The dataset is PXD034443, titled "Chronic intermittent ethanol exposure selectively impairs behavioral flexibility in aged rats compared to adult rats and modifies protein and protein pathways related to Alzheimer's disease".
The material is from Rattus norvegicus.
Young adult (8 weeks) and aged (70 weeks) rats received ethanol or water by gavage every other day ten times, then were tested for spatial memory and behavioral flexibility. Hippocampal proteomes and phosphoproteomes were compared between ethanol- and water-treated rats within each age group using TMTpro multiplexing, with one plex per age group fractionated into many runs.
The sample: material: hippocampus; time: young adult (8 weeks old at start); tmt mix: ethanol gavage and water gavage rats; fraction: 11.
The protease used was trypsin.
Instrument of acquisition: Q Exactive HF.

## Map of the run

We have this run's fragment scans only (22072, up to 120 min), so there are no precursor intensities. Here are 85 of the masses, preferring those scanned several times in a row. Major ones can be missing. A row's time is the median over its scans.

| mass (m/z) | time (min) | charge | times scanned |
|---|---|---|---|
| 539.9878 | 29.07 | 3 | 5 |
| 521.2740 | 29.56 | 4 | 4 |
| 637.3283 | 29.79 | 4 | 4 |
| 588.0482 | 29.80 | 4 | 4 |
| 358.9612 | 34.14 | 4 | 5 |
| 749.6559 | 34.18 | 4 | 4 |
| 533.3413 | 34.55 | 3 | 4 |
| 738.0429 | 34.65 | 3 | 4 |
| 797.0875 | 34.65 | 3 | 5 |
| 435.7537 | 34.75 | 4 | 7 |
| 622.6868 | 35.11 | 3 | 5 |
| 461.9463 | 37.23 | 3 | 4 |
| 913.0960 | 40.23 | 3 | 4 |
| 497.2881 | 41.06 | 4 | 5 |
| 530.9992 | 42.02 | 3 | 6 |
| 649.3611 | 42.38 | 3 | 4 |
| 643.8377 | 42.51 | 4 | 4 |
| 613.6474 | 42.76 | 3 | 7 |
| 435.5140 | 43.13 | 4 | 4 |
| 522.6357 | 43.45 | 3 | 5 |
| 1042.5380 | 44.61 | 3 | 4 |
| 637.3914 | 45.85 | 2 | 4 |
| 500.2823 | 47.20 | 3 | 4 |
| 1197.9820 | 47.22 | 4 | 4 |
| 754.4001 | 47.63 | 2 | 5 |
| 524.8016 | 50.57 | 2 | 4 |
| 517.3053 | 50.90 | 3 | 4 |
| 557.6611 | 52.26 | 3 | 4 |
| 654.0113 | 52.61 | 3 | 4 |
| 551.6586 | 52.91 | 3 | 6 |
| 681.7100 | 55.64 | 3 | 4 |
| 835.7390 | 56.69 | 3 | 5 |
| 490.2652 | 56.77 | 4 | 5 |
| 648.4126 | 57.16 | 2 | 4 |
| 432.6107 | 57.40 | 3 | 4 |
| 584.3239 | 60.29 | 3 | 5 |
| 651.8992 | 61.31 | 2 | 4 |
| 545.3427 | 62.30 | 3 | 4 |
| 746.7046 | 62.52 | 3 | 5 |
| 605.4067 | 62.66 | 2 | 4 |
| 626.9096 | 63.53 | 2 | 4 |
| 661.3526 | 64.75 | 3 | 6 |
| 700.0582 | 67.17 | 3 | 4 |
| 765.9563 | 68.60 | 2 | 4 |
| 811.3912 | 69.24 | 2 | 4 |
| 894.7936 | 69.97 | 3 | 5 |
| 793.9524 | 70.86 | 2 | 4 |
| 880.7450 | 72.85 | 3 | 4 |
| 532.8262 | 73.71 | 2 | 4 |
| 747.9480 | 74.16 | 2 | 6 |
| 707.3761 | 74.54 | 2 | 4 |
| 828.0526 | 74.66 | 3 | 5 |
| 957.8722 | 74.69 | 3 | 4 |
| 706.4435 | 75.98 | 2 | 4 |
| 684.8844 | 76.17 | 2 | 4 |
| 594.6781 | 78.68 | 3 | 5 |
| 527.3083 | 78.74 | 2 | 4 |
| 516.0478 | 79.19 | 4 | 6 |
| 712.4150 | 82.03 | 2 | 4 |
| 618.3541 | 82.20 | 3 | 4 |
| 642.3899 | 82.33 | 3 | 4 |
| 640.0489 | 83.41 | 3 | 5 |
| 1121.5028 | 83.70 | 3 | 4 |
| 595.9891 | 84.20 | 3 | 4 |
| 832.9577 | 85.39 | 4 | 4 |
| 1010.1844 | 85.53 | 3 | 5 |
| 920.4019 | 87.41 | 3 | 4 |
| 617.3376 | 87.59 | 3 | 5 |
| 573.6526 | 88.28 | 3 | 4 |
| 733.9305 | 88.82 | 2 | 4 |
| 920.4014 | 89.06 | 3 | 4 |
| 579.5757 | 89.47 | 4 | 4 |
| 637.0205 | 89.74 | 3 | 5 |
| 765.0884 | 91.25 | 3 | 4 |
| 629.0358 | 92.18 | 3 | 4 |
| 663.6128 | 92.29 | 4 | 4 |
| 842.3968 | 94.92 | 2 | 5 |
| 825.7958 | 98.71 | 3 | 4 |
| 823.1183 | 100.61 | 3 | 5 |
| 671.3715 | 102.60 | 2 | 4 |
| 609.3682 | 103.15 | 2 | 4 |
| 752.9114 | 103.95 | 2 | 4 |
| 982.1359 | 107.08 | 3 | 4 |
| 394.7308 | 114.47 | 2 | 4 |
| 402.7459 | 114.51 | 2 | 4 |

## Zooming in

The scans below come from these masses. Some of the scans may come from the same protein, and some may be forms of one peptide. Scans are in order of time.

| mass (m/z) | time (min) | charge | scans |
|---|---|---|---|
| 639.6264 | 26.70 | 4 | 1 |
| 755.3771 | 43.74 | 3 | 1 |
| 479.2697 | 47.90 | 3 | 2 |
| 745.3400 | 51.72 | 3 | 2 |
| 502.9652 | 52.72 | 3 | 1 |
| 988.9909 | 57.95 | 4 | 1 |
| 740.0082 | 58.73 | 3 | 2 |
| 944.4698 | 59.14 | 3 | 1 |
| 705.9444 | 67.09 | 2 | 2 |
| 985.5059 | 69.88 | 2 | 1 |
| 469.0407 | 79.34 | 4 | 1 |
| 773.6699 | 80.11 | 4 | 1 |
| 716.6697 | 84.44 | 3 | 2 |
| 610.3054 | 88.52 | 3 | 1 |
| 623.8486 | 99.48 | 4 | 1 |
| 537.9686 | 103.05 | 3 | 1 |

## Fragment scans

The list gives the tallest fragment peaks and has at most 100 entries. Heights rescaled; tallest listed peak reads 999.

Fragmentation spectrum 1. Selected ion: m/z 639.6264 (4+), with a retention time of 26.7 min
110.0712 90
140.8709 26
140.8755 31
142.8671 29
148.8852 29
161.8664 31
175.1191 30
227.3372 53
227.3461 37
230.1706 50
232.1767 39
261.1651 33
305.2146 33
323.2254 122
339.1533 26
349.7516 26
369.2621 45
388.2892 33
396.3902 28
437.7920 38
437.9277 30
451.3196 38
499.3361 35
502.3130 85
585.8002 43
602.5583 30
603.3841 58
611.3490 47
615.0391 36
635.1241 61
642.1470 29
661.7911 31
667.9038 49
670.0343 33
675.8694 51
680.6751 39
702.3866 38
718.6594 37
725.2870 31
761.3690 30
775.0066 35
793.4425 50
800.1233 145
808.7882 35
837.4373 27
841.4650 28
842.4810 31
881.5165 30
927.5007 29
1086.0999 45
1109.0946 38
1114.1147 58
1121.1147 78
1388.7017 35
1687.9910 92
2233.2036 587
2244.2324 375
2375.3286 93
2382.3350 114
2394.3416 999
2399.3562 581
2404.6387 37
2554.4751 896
Match: (+304.21)-K(+304.21)HEW(+31.99)EAHNK(+304.21)K(+304.21) (0.40)
Fragment assignments:
110.0712: imm. H
305.2146: whole tag
369.2621: b1++
437.7920: b2++
451.3196: y1
499.3361: y3++
502.3130: b3++
603.3841: y5++
611.3490: b4++
635.1241: precursor-H2O++++
667.9038: y6++
675.8694: b5++
841.4650: y8++

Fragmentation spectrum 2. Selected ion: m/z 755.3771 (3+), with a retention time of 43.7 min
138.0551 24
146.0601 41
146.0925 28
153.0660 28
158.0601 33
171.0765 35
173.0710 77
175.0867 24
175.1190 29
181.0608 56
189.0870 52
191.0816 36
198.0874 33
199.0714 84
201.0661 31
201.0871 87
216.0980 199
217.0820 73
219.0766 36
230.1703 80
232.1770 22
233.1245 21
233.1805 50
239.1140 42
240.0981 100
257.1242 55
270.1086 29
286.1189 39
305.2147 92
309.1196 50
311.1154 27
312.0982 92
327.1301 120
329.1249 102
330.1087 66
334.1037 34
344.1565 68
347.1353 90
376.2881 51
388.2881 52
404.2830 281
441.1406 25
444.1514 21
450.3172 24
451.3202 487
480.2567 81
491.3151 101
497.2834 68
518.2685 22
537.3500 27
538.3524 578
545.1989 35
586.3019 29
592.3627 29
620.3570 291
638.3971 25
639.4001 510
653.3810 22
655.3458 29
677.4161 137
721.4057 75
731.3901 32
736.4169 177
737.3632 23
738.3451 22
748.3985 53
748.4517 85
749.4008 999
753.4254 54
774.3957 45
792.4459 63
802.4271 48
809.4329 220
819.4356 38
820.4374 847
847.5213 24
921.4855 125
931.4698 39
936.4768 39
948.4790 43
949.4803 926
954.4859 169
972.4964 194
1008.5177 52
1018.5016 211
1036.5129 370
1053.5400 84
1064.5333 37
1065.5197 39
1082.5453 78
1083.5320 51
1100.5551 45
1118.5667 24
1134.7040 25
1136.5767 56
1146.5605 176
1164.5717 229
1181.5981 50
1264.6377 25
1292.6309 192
Match: (+304.21)-VSEEAESQQW(+31.99)DTSK(+304.21) (0.90)
Fragment assignments:
171.0765: int. TS-H2O
189.0870: int. TS
198.0874: int. SQ-H2O
199.0714: int. SE-H2O
201.0871: int. EA
216.0980: int. SQ
217.0820: int. SE
257.1242: int. QQ
305.2147: whole tag
334.1037: int. W(+31.99)D
344.1565: int. SQQ
347.1353: int. QW(+31.99)
376.2881: a1
404.2830: b1
451.3202: y1
491.3151: b2
538.3524: y2
592.3627: a3
620.3570: b3
639.4001: y3
721.4057: a4
731.3901: b4-H2O
736.4169: y4-H2O
749.4008: b4
792.4459: a5
802.4271: b5-H2O
820.4374: b5
921.4855: a6
931.4698: b6-H2O
949.4803: b6
954.4859: y5-H2O
972.4964: y5
1008.5177: a7
1018.5016: b7-H2O
1036.5129: b7
1082.5453: y6-H2O
1083.5320: y6-NH3
1100.5551: y6
1136.5767: a8
1146.5605: b8-H2O
1164.5717: b8
1264.6377: a9
1292.6309: b9

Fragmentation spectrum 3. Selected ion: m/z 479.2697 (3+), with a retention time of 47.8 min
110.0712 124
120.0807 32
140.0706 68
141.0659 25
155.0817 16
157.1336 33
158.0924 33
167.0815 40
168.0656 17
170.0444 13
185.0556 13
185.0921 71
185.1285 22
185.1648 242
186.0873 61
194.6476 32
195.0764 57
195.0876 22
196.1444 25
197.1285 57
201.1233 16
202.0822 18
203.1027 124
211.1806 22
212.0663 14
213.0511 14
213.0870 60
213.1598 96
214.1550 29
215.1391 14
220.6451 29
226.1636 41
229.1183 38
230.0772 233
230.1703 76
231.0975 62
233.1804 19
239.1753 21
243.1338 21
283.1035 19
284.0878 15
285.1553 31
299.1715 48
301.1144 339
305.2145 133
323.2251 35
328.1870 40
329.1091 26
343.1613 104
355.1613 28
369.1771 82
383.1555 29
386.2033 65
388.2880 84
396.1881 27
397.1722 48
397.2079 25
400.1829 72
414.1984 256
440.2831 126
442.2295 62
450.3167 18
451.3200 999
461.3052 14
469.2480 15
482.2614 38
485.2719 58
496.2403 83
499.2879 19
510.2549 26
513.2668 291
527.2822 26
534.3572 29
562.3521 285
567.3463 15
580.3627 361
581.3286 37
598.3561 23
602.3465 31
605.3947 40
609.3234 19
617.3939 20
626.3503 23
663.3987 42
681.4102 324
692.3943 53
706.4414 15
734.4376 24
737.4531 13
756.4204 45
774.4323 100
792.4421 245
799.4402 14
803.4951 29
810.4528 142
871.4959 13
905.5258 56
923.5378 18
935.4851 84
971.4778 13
Match: VLDNAIETEK(+304.21) (0.99)
Fragment assignments:
157.1336: int. AI-CO
158.0924: int. NA-CO
185.1285: int. AI
185.1648: a2
186.0873: int. NA
201.1233: int. LD-CO
202.0822: int. DN-CO
203.1027: int. ET-CO
213.0870: int. ET-H2O
213.1598: b2
215.1391: int. IE-CO
226.1636: y1++
229.1183: int. LD
230.0772: int. DN
231.0975: int. ET
243.1338: int. IE
299.1715: int. NAI
301.1144: int. DNA
305.2145: whole tag
328.1870: b3
343.1613: int. LDN
414.1984: int. LDNA
442.2295: b4
451.3200: y1
485.2719: a5
496.2403: b5-NH3
513.2668: b5
562.3521: y2-H2O
580.3627: y2
598.3561: a6
609.3234: b6-NH3
626.3503: b6
663.3987: y3-H2O
681.4102: y3
792.4421: y4-H2O
810.4528: y4
905.5258: y5-H2O
923.5378: y5

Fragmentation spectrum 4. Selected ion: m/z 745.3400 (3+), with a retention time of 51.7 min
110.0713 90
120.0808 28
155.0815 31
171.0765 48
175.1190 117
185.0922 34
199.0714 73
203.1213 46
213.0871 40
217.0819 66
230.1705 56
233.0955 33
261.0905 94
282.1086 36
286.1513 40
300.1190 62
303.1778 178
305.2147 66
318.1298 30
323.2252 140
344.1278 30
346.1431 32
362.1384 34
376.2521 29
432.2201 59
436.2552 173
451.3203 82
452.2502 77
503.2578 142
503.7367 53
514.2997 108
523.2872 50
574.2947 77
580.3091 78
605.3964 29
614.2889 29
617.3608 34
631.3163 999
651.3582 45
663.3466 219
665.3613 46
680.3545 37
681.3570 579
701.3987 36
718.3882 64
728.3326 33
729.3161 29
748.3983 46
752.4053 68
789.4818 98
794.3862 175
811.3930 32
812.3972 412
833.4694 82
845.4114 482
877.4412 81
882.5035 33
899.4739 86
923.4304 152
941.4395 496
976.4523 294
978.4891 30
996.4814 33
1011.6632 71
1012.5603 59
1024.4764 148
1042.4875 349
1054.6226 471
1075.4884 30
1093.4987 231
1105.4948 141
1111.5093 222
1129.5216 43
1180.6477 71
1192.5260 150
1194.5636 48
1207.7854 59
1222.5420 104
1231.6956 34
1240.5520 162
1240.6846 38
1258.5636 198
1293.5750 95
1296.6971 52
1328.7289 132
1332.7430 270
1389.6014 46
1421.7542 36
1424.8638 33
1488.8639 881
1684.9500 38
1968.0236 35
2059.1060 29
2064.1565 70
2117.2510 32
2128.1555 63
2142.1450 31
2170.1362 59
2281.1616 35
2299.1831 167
Match: (+304.21)-M(+15.99)AGTMETSEMVN(+0.98)GAAEQR (0.99)
Fragment assignments:
175.1190: y1
199.0714: int. SE-H2O
217.0819: int. SE
233.0955: int. TM
261.0905: int. ME
286.1513: y2-NH3
300.1190: int. ETS-H2O
303.1778: y2
305.2147: whole tag
318.1298: int. ETS
344.1278: int. TME-H2O
346.1431: int. MVN(+0.98)
362.1384: int. TME
432.2201: y3
452.2502: b1
503.2578: y4
523.2872: b2
574.2947: y5
580.3091: b3
614.2889: y6-NH3
617.3608: b4-CH4SO
631.3163: y6
663.3466: b4-H2O
681.3570: b4
728.3326: y7-H2O
729.3161: y7-NH3
748.3983: b5-CH4SO
794.3862: b5-H2O
812.3972: b5
845.4114: y8
877.4412: b6-CH4SO
923.4304: b6-H2O
941.4395: b6
976.4523: y9
978.4891: b7-CH4SO
1024.4764: b7-H2O
1042.4875: b7
1105.4948: y10
1111.5093: b8-H2O
1129.5216: b8
1192.5260: y11
1194.5636: b9-CH4SO
1240.5520: b9-H2O
1258.5636: b9
1293.5750: y12
1389.6014: b10

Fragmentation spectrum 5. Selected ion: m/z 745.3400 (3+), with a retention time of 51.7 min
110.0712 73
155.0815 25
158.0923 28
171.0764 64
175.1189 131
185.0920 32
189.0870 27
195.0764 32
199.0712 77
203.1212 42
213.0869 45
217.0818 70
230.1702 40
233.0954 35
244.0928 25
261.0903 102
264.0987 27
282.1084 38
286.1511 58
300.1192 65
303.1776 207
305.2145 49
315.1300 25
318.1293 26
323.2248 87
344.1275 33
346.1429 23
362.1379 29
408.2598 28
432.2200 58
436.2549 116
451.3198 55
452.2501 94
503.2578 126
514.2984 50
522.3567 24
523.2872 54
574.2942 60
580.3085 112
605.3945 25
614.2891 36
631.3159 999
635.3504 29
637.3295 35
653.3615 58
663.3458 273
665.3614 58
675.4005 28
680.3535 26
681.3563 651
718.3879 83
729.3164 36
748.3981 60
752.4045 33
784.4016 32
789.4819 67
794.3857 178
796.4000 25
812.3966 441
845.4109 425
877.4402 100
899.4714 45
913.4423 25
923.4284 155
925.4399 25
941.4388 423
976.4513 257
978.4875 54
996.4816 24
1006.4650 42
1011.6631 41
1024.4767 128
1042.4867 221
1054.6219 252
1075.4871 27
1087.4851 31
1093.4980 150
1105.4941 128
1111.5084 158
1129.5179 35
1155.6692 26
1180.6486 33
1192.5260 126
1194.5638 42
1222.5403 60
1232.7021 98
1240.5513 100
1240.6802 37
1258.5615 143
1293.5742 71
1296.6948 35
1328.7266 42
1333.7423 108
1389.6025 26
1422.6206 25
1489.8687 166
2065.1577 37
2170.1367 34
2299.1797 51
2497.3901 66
The same precursor as scan 4 and at about the same time. Recurring here: that scan's y4, y5, y6, y8, y9, y10, y11 and y12.
Match: (+304.21)-M(+15.99)AGTMETSEMVN(+0.98)GAAEQR (0.99)
Fragment assignments:
158.0923: y1-NH3
171.0764: int. TS-H2O
175.1189: y1
189.0870: int. TS
199.0712: int. SE-H2O
217.0818: int. SE
233.0954: int. TM
244.0928: int. N(+0.98)GA
261.0903: int. ME
286.1511: y2-NH3
300.1192: int. ETS-H2O
303.1776: y2
305.2145: whole tag
315.1300: int. N(+0.98)GAA
318.1293: int. ETS
344.1275: int. TME-H2O
346.1429: int. MVN(+0.98)
362.1379: int. TME
432.2200: y3
452.2501: b1
503.2578: y4
523.2872: b2
574.2942: y5
580.3085: b3
614.2891: y6-NH3
631.3159: y6
653.3615: a4
663.3458: b4-H2O
681.3563: b4
729.3164: y7-NH3
748.3981: b5-CH4SO
784.4016: a5
794.3857: b5-H2O
812.3966: b5
845.4109: y8
877.4402: b6-CH4SO
913.4423: a6
923.4284: b6-H2O
941.4388: b6
976.4513: y9
978.4875: b7-CH4SO
1024.4767: b7-H2O
1042.4867: b7
1087.4851: y10-H2O
1105.4941: y10
1111.5084: b8-H2O
1129.5179: b8
1192.5260: y11
1194.5638: b9-CH4SO
1240.5513: b9-H2O
1258.5615: b9
1293.5742: y12
1389.6025: b10
1422.6206: y13

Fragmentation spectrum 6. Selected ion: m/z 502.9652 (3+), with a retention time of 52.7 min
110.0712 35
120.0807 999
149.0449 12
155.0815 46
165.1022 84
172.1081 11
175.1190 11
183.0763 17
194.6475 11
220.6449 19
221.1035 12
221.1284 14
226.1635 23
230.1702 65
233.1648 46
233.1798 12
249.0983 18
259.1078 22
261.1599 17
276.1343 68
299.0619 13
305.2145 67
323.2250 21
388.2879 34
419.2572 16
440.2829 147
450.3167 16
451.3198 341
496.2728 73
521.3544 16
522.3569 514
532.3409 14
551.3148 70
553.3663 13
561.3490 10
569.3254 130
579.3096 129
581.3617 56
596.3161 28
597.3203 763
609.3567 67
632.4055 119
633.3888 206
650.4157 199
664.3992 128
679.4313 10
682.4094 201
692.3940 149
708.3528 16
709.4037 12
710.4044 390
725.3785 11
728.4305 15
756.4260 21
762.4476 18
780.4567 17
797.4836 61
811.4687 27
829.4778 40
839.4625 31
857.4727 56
Match: (+304.21)-EYLFQAK(+304.21) (0.99)
Fragment assignments:
120.0807: imm. F
226.1635: y1++
233.1648: int. LF-CO
261.1599: int. LF
276.1343: int. FQ
305.2145: whole tag
451.3198: y1
522.3569: y2
569.3254: a2
579.3096: b2-H2O
597.3203: b2
632.4055: y3-H2O
633.3888: y3-NH3
650.4157: y3
682.4094: a3
692.3940: b3-H2O
710.4044: b3
780.4567: y4-NH3
797.4836: y4
829.4778: a4
839.4625: b4-H2O
857.4727: b4

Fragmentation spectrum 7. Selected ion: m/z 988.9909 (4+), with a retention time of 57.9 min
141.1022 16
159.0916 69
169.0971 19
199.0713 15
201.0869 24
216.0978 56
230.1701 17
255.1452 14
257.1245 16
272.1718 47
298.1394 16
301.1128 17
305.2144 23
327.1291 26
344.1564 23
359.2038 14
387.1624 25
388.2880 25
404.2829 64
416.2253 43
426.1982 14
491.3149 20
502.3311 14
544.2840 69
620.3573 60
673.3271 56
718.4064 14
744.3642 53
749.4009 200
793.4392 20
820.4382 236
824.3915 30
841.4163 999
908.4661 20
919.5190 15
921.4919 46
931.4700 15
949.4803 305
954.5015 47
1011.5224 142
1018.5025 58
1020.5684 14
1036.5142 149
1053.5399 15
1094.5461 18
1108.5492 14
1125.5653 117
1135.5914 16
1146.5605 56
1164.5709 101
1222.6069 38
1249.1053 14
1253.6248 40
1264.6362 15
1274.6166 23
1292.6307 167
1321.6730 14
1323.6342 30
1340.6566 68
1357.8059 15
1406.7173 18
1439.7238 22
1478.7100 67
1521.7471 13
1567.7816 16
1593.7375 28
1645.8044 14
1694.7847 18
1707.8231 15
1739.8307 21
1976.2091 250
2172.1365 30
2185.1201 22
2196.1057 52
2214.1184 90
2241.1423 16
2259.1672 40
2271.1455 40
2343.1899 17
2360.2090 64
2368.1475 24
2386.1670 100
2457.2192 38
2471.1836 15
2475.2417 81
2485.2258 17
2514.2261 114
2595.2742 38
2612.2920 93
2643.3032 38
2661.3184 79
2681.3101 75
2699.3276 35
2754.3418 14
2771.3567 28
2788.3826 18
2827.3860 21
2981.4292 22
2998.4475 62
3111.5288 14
Against scan 2, this peptide measures about 1688.83 Da heavier. The peaks in common include scan 2's b2, b3, b4, b5, b6, b7, b8 and b9. Shifted by that mass: scan 2's y5 to 2661.3184 (y22 here).
Match: (+304.21)-VSEEAESQQWDTSK(+304.21)GDQVSQNGLPAEQGSPR (0.99)
Fragment assignments:
141.1022: int. PA-CO
159.0916: imm. W
169.0971: int. PA
201.0869: int. EA
216.0978: int. SQ
255.1452: y2-NH3
257.1245: int. QQ
272.1718: y2
298.1394: int. PAE
301.1128: int. GDQ
305.2144: whole tag
344.1564: int. SQQ
359.2038: y3
387.1624: int. SQNG
404.2829: b1
416.2253: y4
426.1982: int. PAEQ
491.3149: b2
544.2840: y5
620.3573: b3
673.3271: y6
744.3642: y7
749.4009: b4
820.4382: b5
824.3915: y8-NH3
841.4163: y8
921.4919: a6
931.4700: b6-H2O
949.4803: b6
954.5015: y9
1011.5224: y10
1018.5025: b7-H2O
1036.5142: b7
1108.5492: y11-NH3
1125.5653: y11
1146.5605: b8-H2O
1164.5709: b8
1249.1053: b17-NH3++
1253.6248: y12
1264.6362: a9
1274.6166: b9-H2O
1292.6307: b9
1323.6342: y13-NH3
1340.6566: y13
1439.7238: y14
1478.7100: b10
1567.7816: y15
1593.7375: b11
1694.7847: b12
1739.8307: y17
2172.1365: y18
2196.1057: b14-H2O
2214.1184: b14
2241.1423: y19-H2O
2259.1672: y19
2271.1455: b15
2343.1899: y20-NH3
2360.2090: y20
2368.1475: b16-H2O
2386.1670: b16
2457.2192: y21-H2O
2475.2417: y21
2514.2261: b17
2595.2742: b18-H2O
2643.3032: y22-H2O
2661.3184: y22
2771.3567: y23-H2O
2981.4292: b22-H2O

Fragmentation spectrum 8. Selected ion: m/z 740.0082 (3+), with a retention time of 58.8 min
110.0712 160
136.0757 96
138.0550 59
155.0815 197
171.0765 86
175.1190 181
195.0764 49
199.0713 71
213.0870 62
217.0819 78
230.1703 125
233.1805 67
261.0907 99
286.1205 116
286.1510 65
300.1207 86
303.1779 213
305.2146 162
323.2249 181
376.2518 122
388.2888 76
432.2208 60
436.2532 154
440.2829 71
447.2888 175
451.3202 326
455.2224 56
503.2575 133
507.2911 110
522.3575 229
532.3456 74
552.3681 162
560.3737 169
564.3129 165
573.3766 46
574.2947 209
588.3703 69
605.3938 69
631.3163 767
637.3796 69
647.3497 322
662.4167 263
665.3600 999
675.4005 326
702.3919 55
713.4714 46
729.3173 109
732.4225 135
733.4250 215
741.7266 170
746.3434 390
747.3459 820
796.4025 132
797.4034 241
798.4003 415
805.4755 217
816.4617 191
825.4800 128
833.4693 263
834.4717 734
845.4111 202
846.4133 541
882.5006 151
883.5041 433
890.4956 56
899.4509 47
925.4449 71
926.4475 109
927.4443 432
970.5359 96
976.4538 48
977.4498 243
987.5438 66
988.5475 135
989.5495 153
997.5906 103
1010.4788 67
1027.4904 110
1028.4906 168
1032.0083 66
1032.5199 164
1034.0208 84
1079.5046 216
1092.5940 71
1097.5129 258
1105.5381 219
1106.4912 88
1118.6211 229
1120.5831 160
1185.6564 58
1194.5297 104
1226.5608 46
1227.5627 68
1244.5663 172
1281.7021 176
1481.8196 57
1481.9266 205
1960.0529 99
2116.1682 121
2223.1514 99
Against scan 4, this peptide measures about 16.00 Da lighter. The peaks in common include that scan's y1, y2, y3, y4, y5, y6, y8 and y9. Shifted by that mass: scan 4's b1 to 436.2532, b2 to 507.2911, b3 to 564.3129, b4 to 665.3600, b5 to 796.4025.
Match: (+304.21)-MAGTMETSEMVN(+0.98)GAAEQR (0.99)
Fragment assignments:
175.1190: y1
286.1510: y2-NH3
303.1779: y2
305.2146: whole tag
432.2208: y3
436.2532: b1
503.2575: y4
507.2911: b2
564.3129: b3
574.2947: y5
631.3163: y6
647.3497: b4-H2O
665.3600: b4
729.3173: y7-NH3
746.3434: y7
796.4025: b5
845.4111: y8
925.4449: b6
976.4538: y9

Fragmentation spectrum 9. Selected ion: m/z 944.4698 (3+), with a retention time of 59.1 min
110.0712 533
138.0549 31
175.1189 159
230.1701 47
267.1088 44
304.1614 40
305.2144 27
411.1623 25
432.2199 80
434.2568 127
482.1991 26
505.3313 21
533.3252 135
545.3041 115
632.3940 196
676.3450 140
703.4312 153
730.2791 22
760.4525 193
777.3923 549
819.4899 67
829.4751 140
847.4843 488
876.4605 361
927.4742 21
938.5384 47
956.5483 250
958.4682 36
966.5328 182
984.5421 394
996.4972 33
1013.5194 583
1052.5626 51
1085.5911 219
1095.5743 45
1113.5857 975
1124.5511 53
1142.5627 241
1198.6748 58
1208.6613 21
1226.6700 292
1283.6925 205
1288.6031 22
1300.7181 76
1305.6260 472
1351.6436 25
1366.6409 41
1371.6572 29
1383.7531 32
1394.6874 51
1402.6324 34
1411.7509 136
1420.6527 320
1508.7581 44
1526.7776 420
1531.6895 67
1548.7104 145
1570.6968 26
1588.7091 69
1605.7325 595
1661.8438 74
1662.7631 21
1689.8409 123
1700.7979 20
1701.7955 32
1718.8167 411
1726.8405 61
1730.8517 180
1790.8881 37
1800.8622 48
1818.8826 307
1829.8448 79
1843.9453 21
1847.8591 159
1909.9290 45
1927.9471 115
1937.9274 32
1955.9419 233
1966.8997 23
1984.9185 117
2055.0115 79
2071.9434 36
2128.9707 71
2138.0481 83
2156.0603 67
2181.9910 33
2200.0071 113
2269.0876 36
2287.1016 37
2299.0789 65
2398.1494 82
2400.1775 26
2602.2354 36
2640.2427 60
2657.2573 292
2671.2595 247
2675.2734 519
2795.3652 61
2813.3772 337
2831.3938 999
Match: (+304.21)-EVVAGSHELGQDYEHVTMLQER (0.99)
Fragment assignments:
110.0712: imm. H
175.1189: y1
267.1088: int. HE
304.1614: y2
305.2144: whole tag
411.1623: int. GSHE
432.2199: y3
434.2568: b1
505.3313: a2
533.3252: b2
545.3041: y4
632.3940: b3
676.3450: y5
703.4312: b4
760.4525: b5
777.3923: y6
819.4899: a6
829.4751: b6-H2O
847.4843: b6
876.4605: y7
956.5483: a7
966.5328: b7-H2O
984.5421: b7
996.4972: y8-NH3
1013.5194: y8
1085.5911: a8
1095.5743: b8-H2O
1113.5857: b8
1124.5511: y9-H2O
1142.5627: y9
1198.6748: a9
1208.6613: b9-H2O
1226.6700: b9
1283.6925: b10
1288.6031: y10-NH3
1305.6260: y10
1383.7531: a11
1402.6324: y11-H2O
1411.7509: b11
1420.6527: y11
1508.7581: b12-H2O
1526.7776: b12
1531.6895: y12-NH3
1548.7104: y12
1588.7091: y13-NH3
1605.7325: y13
1661.8438: a13
1689.8409: b13
1700.7979: y14-H2O
1701.7955: y14-NH3
1718.8167: y14
1790.8881: a14
1800.8622: b14-H2O
1818.8826: b14
1829.8448: y15-H2O
1847.8591: y15
1927.9471: a15
1937.9274: b15-H2O
1955.9419: b15
1966.8997: y16-H2O
1984.9185: y16
2055.0115: b16
2071.9434: y17
2128.9707: y18
2138.0481: b17-H2O
2156.0603: b17
2181.9910: y19-H2O
2200.0071: y19
2269.0876: b18-H2O
2287.1016: b18
2299.0789: y20
2398.1494: y21
2400.1775: b19
2640.2427: b21-NH3
2831.3938: precursor

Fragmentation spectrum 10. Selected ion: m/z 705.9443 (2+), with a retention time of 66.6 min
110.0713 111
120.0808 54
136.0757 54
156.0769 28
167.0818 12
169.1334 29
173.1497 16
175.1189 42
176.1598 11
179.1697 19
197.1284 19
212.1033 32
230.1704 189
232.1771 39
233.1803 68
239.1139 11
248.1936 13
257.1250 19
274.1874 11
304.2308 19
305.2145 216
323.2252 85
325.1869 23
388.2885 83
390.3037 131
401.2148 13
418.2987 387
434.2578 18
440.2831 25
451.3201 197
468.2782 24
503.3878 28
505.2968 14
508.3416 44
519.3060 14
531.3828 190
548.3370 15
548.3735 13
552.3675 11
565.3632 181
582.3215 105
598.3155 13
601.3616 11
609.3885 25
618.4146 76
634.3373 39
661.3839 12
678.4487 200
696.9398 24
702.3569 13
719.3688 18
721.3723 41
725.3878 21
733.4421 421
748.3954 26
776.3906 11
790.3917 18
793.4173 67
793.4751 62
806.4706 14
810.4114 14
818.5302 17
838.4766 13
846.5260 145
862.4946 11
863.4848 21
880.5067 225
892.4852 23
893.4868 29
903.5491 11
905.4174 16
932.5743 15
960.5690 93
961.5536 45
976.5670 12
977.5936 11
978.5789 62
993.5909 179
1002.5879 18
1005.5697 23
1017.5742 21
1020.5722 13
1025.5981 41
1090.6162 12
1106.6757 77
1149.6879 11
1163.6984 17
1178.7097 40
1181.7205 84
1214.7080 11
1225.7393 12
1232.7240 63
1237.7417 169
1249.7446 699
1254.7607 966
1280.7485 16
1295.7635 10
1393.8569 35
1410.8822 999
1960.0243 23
Match: (+304.21)-LISDINK(+304.21) (0.99)
Fragment assignments:
305.2145: whole tag
390.3037: a1
418.2987: b1
451.3201: y1
503.3878: a2
531.3828: b2
548.3370: y2-NH3
565.3632: y2
618.4146: b3
678.4487: y3
696.9398: precursor-H2O++
733.4421: b4
793.4751: y4
818.5302: a5
846.5260: b5
862.4946: y5-H2O
863.4848: y5-NH3
880.5067: y5
932.5743: a6
960.5690: b6
976.5670: y6-NH3
993.5909: y6
1410.8822: precursor

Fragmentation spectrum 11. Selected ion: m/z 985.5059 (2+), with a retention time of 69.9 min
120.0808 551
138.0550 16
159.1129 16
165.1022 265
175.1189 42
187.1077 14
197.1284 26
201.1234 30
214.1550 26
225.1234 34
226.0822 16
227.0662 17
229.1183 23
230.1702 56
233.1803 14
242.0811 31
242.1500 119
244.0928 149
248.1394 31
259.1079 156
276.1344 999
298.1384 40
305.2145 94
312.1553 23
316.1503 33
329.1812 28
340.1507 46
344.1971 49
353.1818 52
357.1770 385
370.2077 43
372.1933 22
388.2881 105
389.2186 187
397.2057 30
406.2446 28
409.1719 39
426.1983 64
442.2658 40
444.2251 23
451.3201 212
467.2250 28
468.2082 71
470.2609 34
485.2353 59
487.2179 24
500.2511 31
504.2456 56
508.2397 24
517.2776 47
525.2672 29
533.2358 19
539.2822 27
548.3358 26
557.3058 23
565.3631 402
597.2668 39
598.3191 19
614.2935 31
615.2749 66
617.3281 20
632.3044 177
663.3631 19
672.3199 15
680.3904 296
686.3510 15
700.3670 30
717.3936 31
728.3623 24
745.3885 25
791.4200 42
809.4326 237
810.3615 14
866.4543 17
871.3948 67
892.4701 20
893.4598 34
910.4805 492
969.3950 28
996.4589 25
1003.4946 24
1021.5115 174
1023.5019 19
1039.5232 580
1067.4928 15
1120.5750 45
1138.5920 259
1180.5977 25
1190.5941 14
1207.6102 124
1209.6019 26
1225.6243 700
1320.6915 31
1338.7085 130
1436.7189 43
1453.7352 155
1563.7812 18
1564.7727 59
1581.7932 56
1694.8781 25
Match: FQIQDISVETEDNK(+304.21) (0.99)
Fragment assignments:
120.0808: imm. F
159.1129: int. SV-CO
187.1077: int. SV
201.1234: int. IS
214.1550: int. QI-CO
229.1183: int. DI
242.1500: int. QI
244.0928: int. QD
248.1394: a2
259.1079: b2-NH3
276.1344: b2
298.1384: int. DIS-H2O
305.2145: whole tag
316.1503: int. DIS
357.1770: int. IQD
370.2077: int. QIQ
372.1933: b3-NH3
389.2186: b3
451.3201: y1
470.2609: int. IQDI
485.2353: int. QIQD
500.2511: b4-NH3
517.2776: b4
548.3358: y2-NH3
565.3631: y2
614.2935: b5-H2O
615.2749: b5-NH3
632.3044: b5
663.3631: y3-NH3
680.3904: y3
717.3936: a6
728.3623: b6-NH3
745.3885: b6
791.4200: y4-H2O
809.4326: y4
892.4701: y5-H2O
893.4598: y5-NH3
910.4805: y5
1021.5115: y6-H2O
1039.5232: y6
1120.5750: y7-H2O
1138.5920: y7
1207.6102: y8-H2O
1225.6243: y8
1320.6915: y9-H2O
1338.7085: y9
1436.7189: y10-NH3
1453.7352: y10
1563.7812: y11-H2O
1564.7727: y11-NH3
1581.7932: y11
1694.8781: y12

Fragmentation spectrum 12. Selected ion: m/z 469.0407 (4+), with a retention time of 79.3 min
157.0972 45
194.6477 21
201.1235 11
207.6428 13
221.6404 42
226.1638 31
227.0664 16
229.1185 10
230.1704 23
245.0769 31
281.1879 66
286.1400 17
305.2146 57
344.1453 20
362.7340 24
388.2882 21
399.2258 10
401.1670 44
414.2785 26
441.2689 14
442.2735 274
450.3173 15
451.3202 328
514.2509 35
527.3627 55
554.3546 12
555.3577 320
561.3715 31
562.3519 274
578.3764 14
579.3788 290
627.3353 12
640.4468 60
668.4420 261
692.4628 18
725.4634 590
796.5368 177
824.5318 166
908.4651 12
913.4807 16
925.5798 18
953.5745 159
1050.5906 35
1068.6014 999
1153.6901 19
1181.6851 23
Match: (+304.21)-HLLGVEDLLQK(+304.21) (0.99)
Fragment assignments:
157.0972: int. GV
201.1235: int. VE-CO
221.6404: b1++
226.1638: y1++
227.0664: int. ED-H2O
229.1185: int. VE
245.0769: int. ED
286.1400: int. GVE
305.2146: whole tag
344.1453: int. VED
399.2258: int. LGVE
401.1670: int. GVED
414.2785: a1
442.2735: b1
451.3202: y1
527.3627: a2
555.3577: b2
561.3715: y2-H2O
562.3519: y2-NH3
579.3788: y2
640.4468: a3
668.4420: b3
692.4628: y3
725.4634: b4
796.5368: a5
824.5318: b5
925.5798: a6
953.5745: b6
1050.5906: b7-H2O
1068.6014: b7
1153.6901: a8
1181.6851: b8

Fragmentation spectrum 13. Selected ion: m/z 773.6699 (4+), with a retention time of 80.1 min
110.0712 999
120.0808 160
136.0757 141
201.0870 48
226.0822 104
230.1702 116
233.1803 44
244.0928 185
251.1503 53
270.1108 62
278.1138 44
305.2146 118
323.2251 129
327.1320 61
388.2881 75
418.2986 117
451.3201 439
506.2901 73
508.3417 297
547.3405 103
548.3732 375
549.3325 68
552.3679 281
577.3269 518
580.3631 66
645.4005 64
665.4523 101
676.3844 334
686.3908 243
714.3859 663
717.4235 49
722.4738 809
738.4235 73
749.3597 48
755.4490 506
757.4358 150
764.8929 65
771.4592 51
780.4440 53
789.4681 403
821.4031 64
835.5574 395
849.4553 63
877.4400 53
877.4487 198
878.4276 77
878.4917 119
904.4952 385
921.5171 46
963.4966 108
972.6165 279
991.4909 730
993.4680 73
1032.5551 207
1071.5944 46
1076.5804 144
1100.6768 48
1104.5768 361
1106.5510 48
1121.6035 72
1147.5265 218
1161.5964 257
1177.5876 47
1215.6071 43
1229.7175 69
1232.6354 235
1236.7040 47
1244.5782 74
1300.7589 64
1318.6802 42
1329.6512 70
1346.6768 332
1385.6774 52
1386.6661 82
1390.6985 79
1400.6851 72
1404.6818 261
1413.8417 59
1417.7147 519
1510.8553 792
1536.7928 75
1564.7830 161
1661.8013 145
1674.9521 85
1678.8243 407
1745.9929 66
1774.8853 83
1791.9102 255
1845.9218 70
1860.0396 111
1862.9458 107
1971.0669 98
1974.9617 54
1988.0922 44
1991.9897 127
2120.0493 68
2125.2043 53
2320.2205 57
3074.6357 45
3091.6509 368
Match: (+304.21)-SNAHYNLQNAFNLAEQHLGLTK(+304.21) (0.99)
Fragment assignments:
110.0712: imm. H
120.0808: imm. F
136.0757: imm. Y
201.0870: int. AE
251.1503: int. HL
278.1138: int. YN
305.2146: whole tag
451.3201: y1
506.2901: b2
549.3325: a3
552.3679: y2
577.3269: b3
665.4523: y3
686.3908: a4
714.3859: b4
722.4738: y4
835.5574: y5
849.4553: a5
877.4487: b5
921.5171: y14-H2O++
963.4966: a6
972.6165: y6
991.4909: b6
1076.5804: a7
1100.6768: y7
1104.5768: b7
1215.6071: b8-NH3
1229.7175: y8
1232.6354: b8
1300.7589: y9
1318.6802: a9
1329.6512: b9-NH3
1346.6768: b9
1400.6851: b10-NH3
1413.8417: y10
1417.7147: b10
1510.8553: y11-NH3
1536.7928: a11
1564.7830: b11
1661.8013: b12-NH3
1674.9521: y12
1678.8243: b12
1745.9929: y13
1774.8853: b13-NH3
1791.9102: b13
1845.9218: b14-NH3
1860.0396: y14
1862.9458: b14
1971.0669: y15-NH3
1974.9617: b15-NH3
1988.0922: y15
1991.9897: b15
2120.0493: b16
3091.6509: precursor

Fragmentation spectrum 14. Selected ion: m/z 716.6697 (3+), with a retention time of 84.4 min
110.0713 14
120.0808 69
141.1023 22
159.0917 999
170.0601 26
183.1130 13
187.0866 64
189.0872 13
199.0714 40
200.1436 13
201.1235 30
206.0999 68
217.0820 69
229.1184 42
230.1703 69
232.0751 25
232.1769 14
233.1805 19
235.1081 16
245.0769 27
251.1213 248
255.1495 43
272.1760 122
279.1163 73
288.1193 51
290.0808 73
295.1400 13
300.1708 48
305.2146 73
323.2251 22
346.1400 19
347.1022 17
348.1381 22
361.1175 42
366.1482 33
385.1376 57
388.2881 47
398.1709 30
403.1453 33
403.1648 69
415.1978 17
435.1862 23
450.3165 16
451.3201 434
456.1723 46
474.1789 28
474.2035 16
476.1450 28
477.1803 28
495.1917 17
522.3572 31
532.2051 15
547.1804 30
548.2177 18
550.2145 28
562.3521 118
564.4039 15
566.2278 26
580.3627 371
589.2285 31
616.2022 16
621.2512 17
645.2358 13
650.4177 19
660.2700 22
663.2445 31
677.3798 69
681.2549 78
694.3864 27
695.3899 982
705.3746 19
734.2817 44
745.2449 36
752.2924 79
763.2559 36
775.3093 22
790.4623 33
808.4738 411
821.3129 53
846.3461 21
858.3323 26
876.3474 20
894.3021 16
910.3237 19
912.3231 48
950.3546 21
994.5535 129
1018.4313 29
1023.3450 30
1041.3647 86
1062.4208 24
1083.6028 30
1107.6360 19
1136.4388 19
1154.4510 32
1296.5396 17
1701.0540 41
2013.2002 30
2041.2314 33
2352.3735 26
Match: MFSEADAC(+57.02)ELWIDEK(+304.21) (0.99)
Fragment assignments:
120.0808: imm. F
159.0917: imm. W
189.0872: int. SE-CO
199.0714: int. SE-H2O
201.1235: int. ID-CO
217.0820: int. SE
229.1184: int. ID
232.0751: int. AC(+57.02)
235.1081: int. FS
245.0769: int. DE
251.1213: a2
272.1760: int. LW-CO
279.1163: b2
288.1193: int. SEA
290.0808: int. C(+57.02)E
300.1708: int. LW
305.2146: whole tag
347.1022: int. DAC(+57.02)
348.1381: b3-H2O
361.1175: int. AC(+57.02)E
366.1482: b3
403.1453: int. SEAD
403.1648: int. C(+57.02)EL
415.1978: int. WID
435.1862: int. FSEA
451.3201: y1
474.2035: int. AC(+57.02)EL
476.1450: int. DAC(+57.02)E
477.1803: b4-H2O
495.1917: b4
548.2177: b5-H2O
562.3521: y2-H2O
566.2278: b5
580.3627: y2
663.2445: b6-H2O
677.3798: y3-H2O
681.2549: b6
695.3899: y3
734.2817: b7-H2O
752.2924: b7
790.4623: y4-H2O
808.4738: y4
912.3231: b8
994.5535: y5
1041.3647: b9
1107.6360: y6
1136.4388: b10-H2O
1154.4510: b10

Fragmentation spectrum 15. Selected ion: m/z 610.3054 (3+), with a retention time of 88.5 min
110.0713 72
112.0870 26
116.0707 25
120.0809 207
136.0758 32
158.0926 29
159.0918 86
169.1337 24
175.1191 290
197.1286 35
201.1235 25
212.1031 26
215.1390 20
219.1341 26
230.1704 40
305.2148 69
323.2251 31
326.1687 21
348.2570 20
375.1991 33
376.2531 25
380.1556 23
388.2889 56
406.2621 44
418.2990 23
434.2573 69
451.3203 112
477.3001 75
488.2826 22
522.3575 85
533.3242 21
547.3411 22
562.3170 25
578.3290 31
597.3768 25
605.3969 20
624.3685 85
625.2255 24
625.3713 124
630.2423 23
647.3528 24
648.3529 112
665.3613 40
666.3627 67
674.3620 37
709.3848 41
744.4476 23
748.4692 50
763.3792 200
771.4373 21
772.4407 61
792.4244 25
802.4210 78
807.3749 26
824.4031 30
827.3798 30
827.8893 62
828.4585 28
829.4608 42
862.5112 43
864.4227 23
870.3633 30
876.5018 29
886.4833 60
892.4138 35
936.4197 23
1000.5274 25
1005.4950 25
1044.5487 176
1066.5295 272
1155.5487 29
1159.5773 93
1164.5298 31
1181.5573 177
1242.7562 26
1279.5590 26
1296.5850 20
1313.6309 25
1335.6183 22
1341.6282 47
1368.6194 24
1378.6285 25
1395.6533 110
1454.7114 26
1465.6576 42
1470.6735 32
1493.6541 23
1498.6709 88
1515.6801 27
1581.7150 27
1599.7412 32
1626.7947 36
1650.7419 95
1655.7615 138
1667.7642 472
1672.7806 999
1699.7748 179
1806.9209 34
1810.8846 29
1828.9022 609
Match: (+304.21)-EVDDLEQWIAER with a sodium ion in place of a proton (+21.982 Da); the site is not settled (0.90)
Fragment assignments:
112.0870: imm. R-NH3
158.0926: y1-NH3
159.0918: imm. W
175.1191: y1
305.2148: whole tag
375.1991: y3
406.2621: a1
434.2573: b1
488.2826: y4
533.3242: b2
648.3529: b3
674.3620: y5
763.3792: b4
802.4210: y6
936.4197: y7-NH3
1066.5295: y8
1155.5487: b7
1164.5298: y9-NH3
1181.5573: y9
1279.5590: y10-NH3
1296.5850: y10
1313.6309: a8
1341.6282: b8
1378.6285: y11-NH3
1395.6533: y11
1454.7114: b9
1828.9022: precursor

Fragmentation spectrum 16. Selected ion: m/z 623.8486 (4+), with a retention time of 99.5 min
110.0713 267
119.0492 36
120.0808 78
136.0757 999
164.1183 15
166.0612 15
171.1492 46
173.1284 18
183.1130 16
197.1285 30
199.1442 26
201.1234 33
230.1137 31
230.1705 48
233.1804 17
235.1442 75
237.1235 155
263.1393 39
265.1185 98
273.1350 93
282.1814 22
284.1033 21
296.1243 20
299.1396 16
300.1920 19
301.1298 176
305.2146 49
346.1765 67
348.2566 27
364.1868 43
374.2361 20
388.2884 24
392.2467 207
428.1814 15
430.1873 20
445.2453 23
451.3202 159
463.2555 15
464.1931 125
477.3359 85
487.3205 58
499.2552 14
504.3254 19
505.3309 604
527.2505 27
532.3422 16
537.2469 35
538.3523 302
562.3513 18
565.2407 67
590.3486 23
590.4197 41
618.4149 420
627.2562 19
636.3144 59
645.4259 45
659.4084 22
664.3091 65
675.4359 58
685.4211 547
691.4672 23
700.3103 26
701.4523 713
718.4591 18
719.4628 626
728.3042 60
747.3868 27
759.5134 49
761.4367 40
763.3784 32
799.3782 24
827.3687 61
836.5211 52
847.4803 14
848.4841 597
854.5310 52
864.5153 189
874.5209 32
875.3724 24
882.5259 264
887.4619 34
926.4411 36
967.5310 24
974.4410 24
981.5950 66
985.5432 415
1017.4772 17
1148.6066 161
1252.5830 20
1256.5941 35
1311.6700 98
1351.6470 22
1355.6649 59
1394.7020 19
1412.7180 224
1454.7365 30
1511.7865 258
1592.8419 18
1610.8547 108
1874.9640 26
Match: (+304.21)-SIITYVVTYYHYFSK(+304.21) (0.99)
Fragment assignments:
110.0713: imm. H
120.0808: imm. F
136.0757: imm. Y
171.1492: int. VV-CO
173.1284: int. VT-CO
183.1130: int. VT-H2O
199.1442: int. VV
201.1234: int. VT
235.1442: int. YV-CO
237.1235: int. TY-CO
263.1393: int. YV
265.1185: int. TY
273.1350: int. YH-CO
282.1814: int. VVT-H2O
300.1920: int. VVT
301.1298: int. YH
305.2146: whole tag
346.1765: int. TYV-H2O
364.1868: int. TYV
392.2467: b1
428.1814: int. TYY
451.3202: y1
463.2555: int. TYVV
464.1931: int. YYH
477.3359: a2
487.3205: b2-H2O
505.3309: b2
527.2505: int. VTYY
538.3523: y2
565.2407: int. TYYH
590.4197: a3
618.4149: b3
627.2562: int. YYHY
685.4211: y3
691.4672: a4
701.4523: b4-H2O
719.4628: b4
747.3868: y9-H2O++
848.4841: y4
854.5310: a5
864.5153: b5-H2O
882.5259: b5
887.4619: y11++
967.5310: y5-H2O
981.5950: b6
985.5432: y5
1148.6066: y6
1311.6700: y7
1394.7020: y8-H2O
1412.7180: y8
1511.7865: y9
1592.8419: y10-H2O
1610.8547: y10
1874.9640: y12

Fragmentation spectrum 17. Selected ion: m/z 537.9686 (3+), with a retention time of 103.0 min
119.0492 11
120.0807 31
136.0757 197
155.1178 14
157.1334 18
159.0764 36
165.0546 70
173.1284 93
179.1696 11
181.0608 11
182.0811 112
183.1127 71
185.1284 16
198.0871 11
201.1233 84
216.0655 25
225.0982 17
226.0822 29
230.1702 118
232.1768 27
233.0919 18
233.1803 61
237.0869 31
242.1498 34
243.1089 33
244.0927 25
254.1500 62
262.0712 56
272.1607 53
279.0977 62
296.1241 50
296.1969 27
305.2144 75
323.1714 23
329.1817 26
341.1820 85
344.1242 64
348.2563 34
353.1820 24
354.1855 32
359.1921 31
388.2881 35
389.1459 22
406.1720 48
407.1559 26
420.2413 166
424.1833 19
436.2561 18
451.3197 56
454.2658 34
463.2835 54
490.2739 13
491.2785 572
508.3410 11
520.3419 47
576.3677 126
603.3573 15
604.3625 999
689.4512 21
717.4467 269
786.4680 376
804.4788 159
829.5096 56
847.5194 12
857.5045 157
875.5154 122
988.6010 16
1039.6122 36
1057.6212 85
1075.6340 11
Match: (+304.21)-DALLSALSIQNY (0.99)
Fragment assignments:
136.0757: imm. Y
157.1334: int. AL-CO
159.0764: int. SA
173.1284: int. LS-CO
182.0811: y1
183.1127: int. LS-H2O
185.1284: int. AL
201.1233: int. LS
242.1498: int. IQ
243.1089: int. QN
254.1500: int. LSA-H2O
272.1607: int. LSA
279.0977: y2-NH3
296.1241: y2
305.2144: whole tag
329.1817: int. SIQ
359.1921: int. SALS
406.1720: y3-H2O
407.1559: y3-NH3
420.2413: b1
424.1833: y3
463.2835: a2
491.2785: b2
576.3677: a3
604.3625: b3
689.4512: a4
717.4467: b4
786.4680: b5-H2O
804.4788: b5
847.5194: a6
857.5045: b6-H2O
875.5154: b6
988.6010: b7
1057.6212: b8-H2O
1075.6340: b8

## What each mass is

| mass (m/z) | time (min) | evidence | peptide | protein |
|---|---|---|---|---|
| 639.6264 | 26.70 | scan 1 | (+304.21)-K(+304.21)HEW(+31.99)EAHNK(+304.21)K(+304.21) (only a guess) | Sptbn1, if the peptide is right |
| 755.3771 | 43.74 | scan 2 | (+304.21)-VSEEAESQQW(+31.99)DTSK(+304.21) | Sptbn1 |
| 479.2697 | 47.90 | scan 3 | VLDNAIETEK(+304.21) | Sptbn1 |
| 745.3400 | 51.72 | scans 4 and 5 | (+304.21)-M(+15.99)AGTMETSEMVN(+0.98)GAAEQR | Sptbn1 |
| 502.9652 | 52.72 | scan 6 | (+304.21)-EYLFQAK(+304.21) | Sptbn1 |
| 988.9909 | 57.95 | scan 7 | (+304.21)-VSEEAESQQWDTSK(+304.21)GDQVSQNGLPAEQGSPR | Sptbn1 |
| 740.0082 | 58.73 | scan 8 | (+304.21)-MAGTMETSEMVN(+0.98)GAAEQR | Sptbn1 |
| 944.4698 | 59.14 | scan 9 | (+304.21)-EVVAGSHELGQDYEHVTMLQER | Sptbn1 |
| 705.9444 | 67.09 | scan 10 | (+304.21)-LISDINK(+304.21) | Sptbn1 |
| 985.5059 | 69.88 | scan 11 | FQIQDISVETEDNK(+304.21) | Sptbn1 |
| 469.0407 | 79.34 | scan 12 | (+304.21)-HLLGVEDLLQK(+304.21) | Sptbn1 |
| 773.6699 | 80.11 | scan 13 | (+304.21)-SNAHYNLQNAFNLAEQHLGLTK(+304.21) | Sptbn1 |
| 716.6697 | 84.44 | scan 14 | MFSEADAC(+57.02)ELWIDEK(+304.21) | Sptbn1 |
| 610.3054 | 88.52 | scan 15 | (+304.21)-EVDDLEQWIAER and a sodium ion in place of a proton (+21.982 Da), position not fixed by the fragments | Sptbn1 |
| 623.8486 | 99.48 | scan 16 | (+304.21)-SIITYVVTYYHYFSK(+304.21) | Sptbn1 |
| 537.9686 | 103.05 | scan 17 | (+304.21)-DALLSALSIQNY | Sptbn1 |

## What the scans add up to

- Scans 2, 3, 4, 5, 6, 7, 8, 9, 10, 11, 12, 13, 14, 15, 16 and 17: 14 peptides of Spectrin beta chain (Sptbn1, A6JQC5). These scans cover residues 157-170, 228-249, 265-279, 293-302, 388-394, 559-569, 854-868, 949-960, 1706-1739, 2109-2157 and 2283-2289 of its 2363 residues. Scan 1 may belong here too.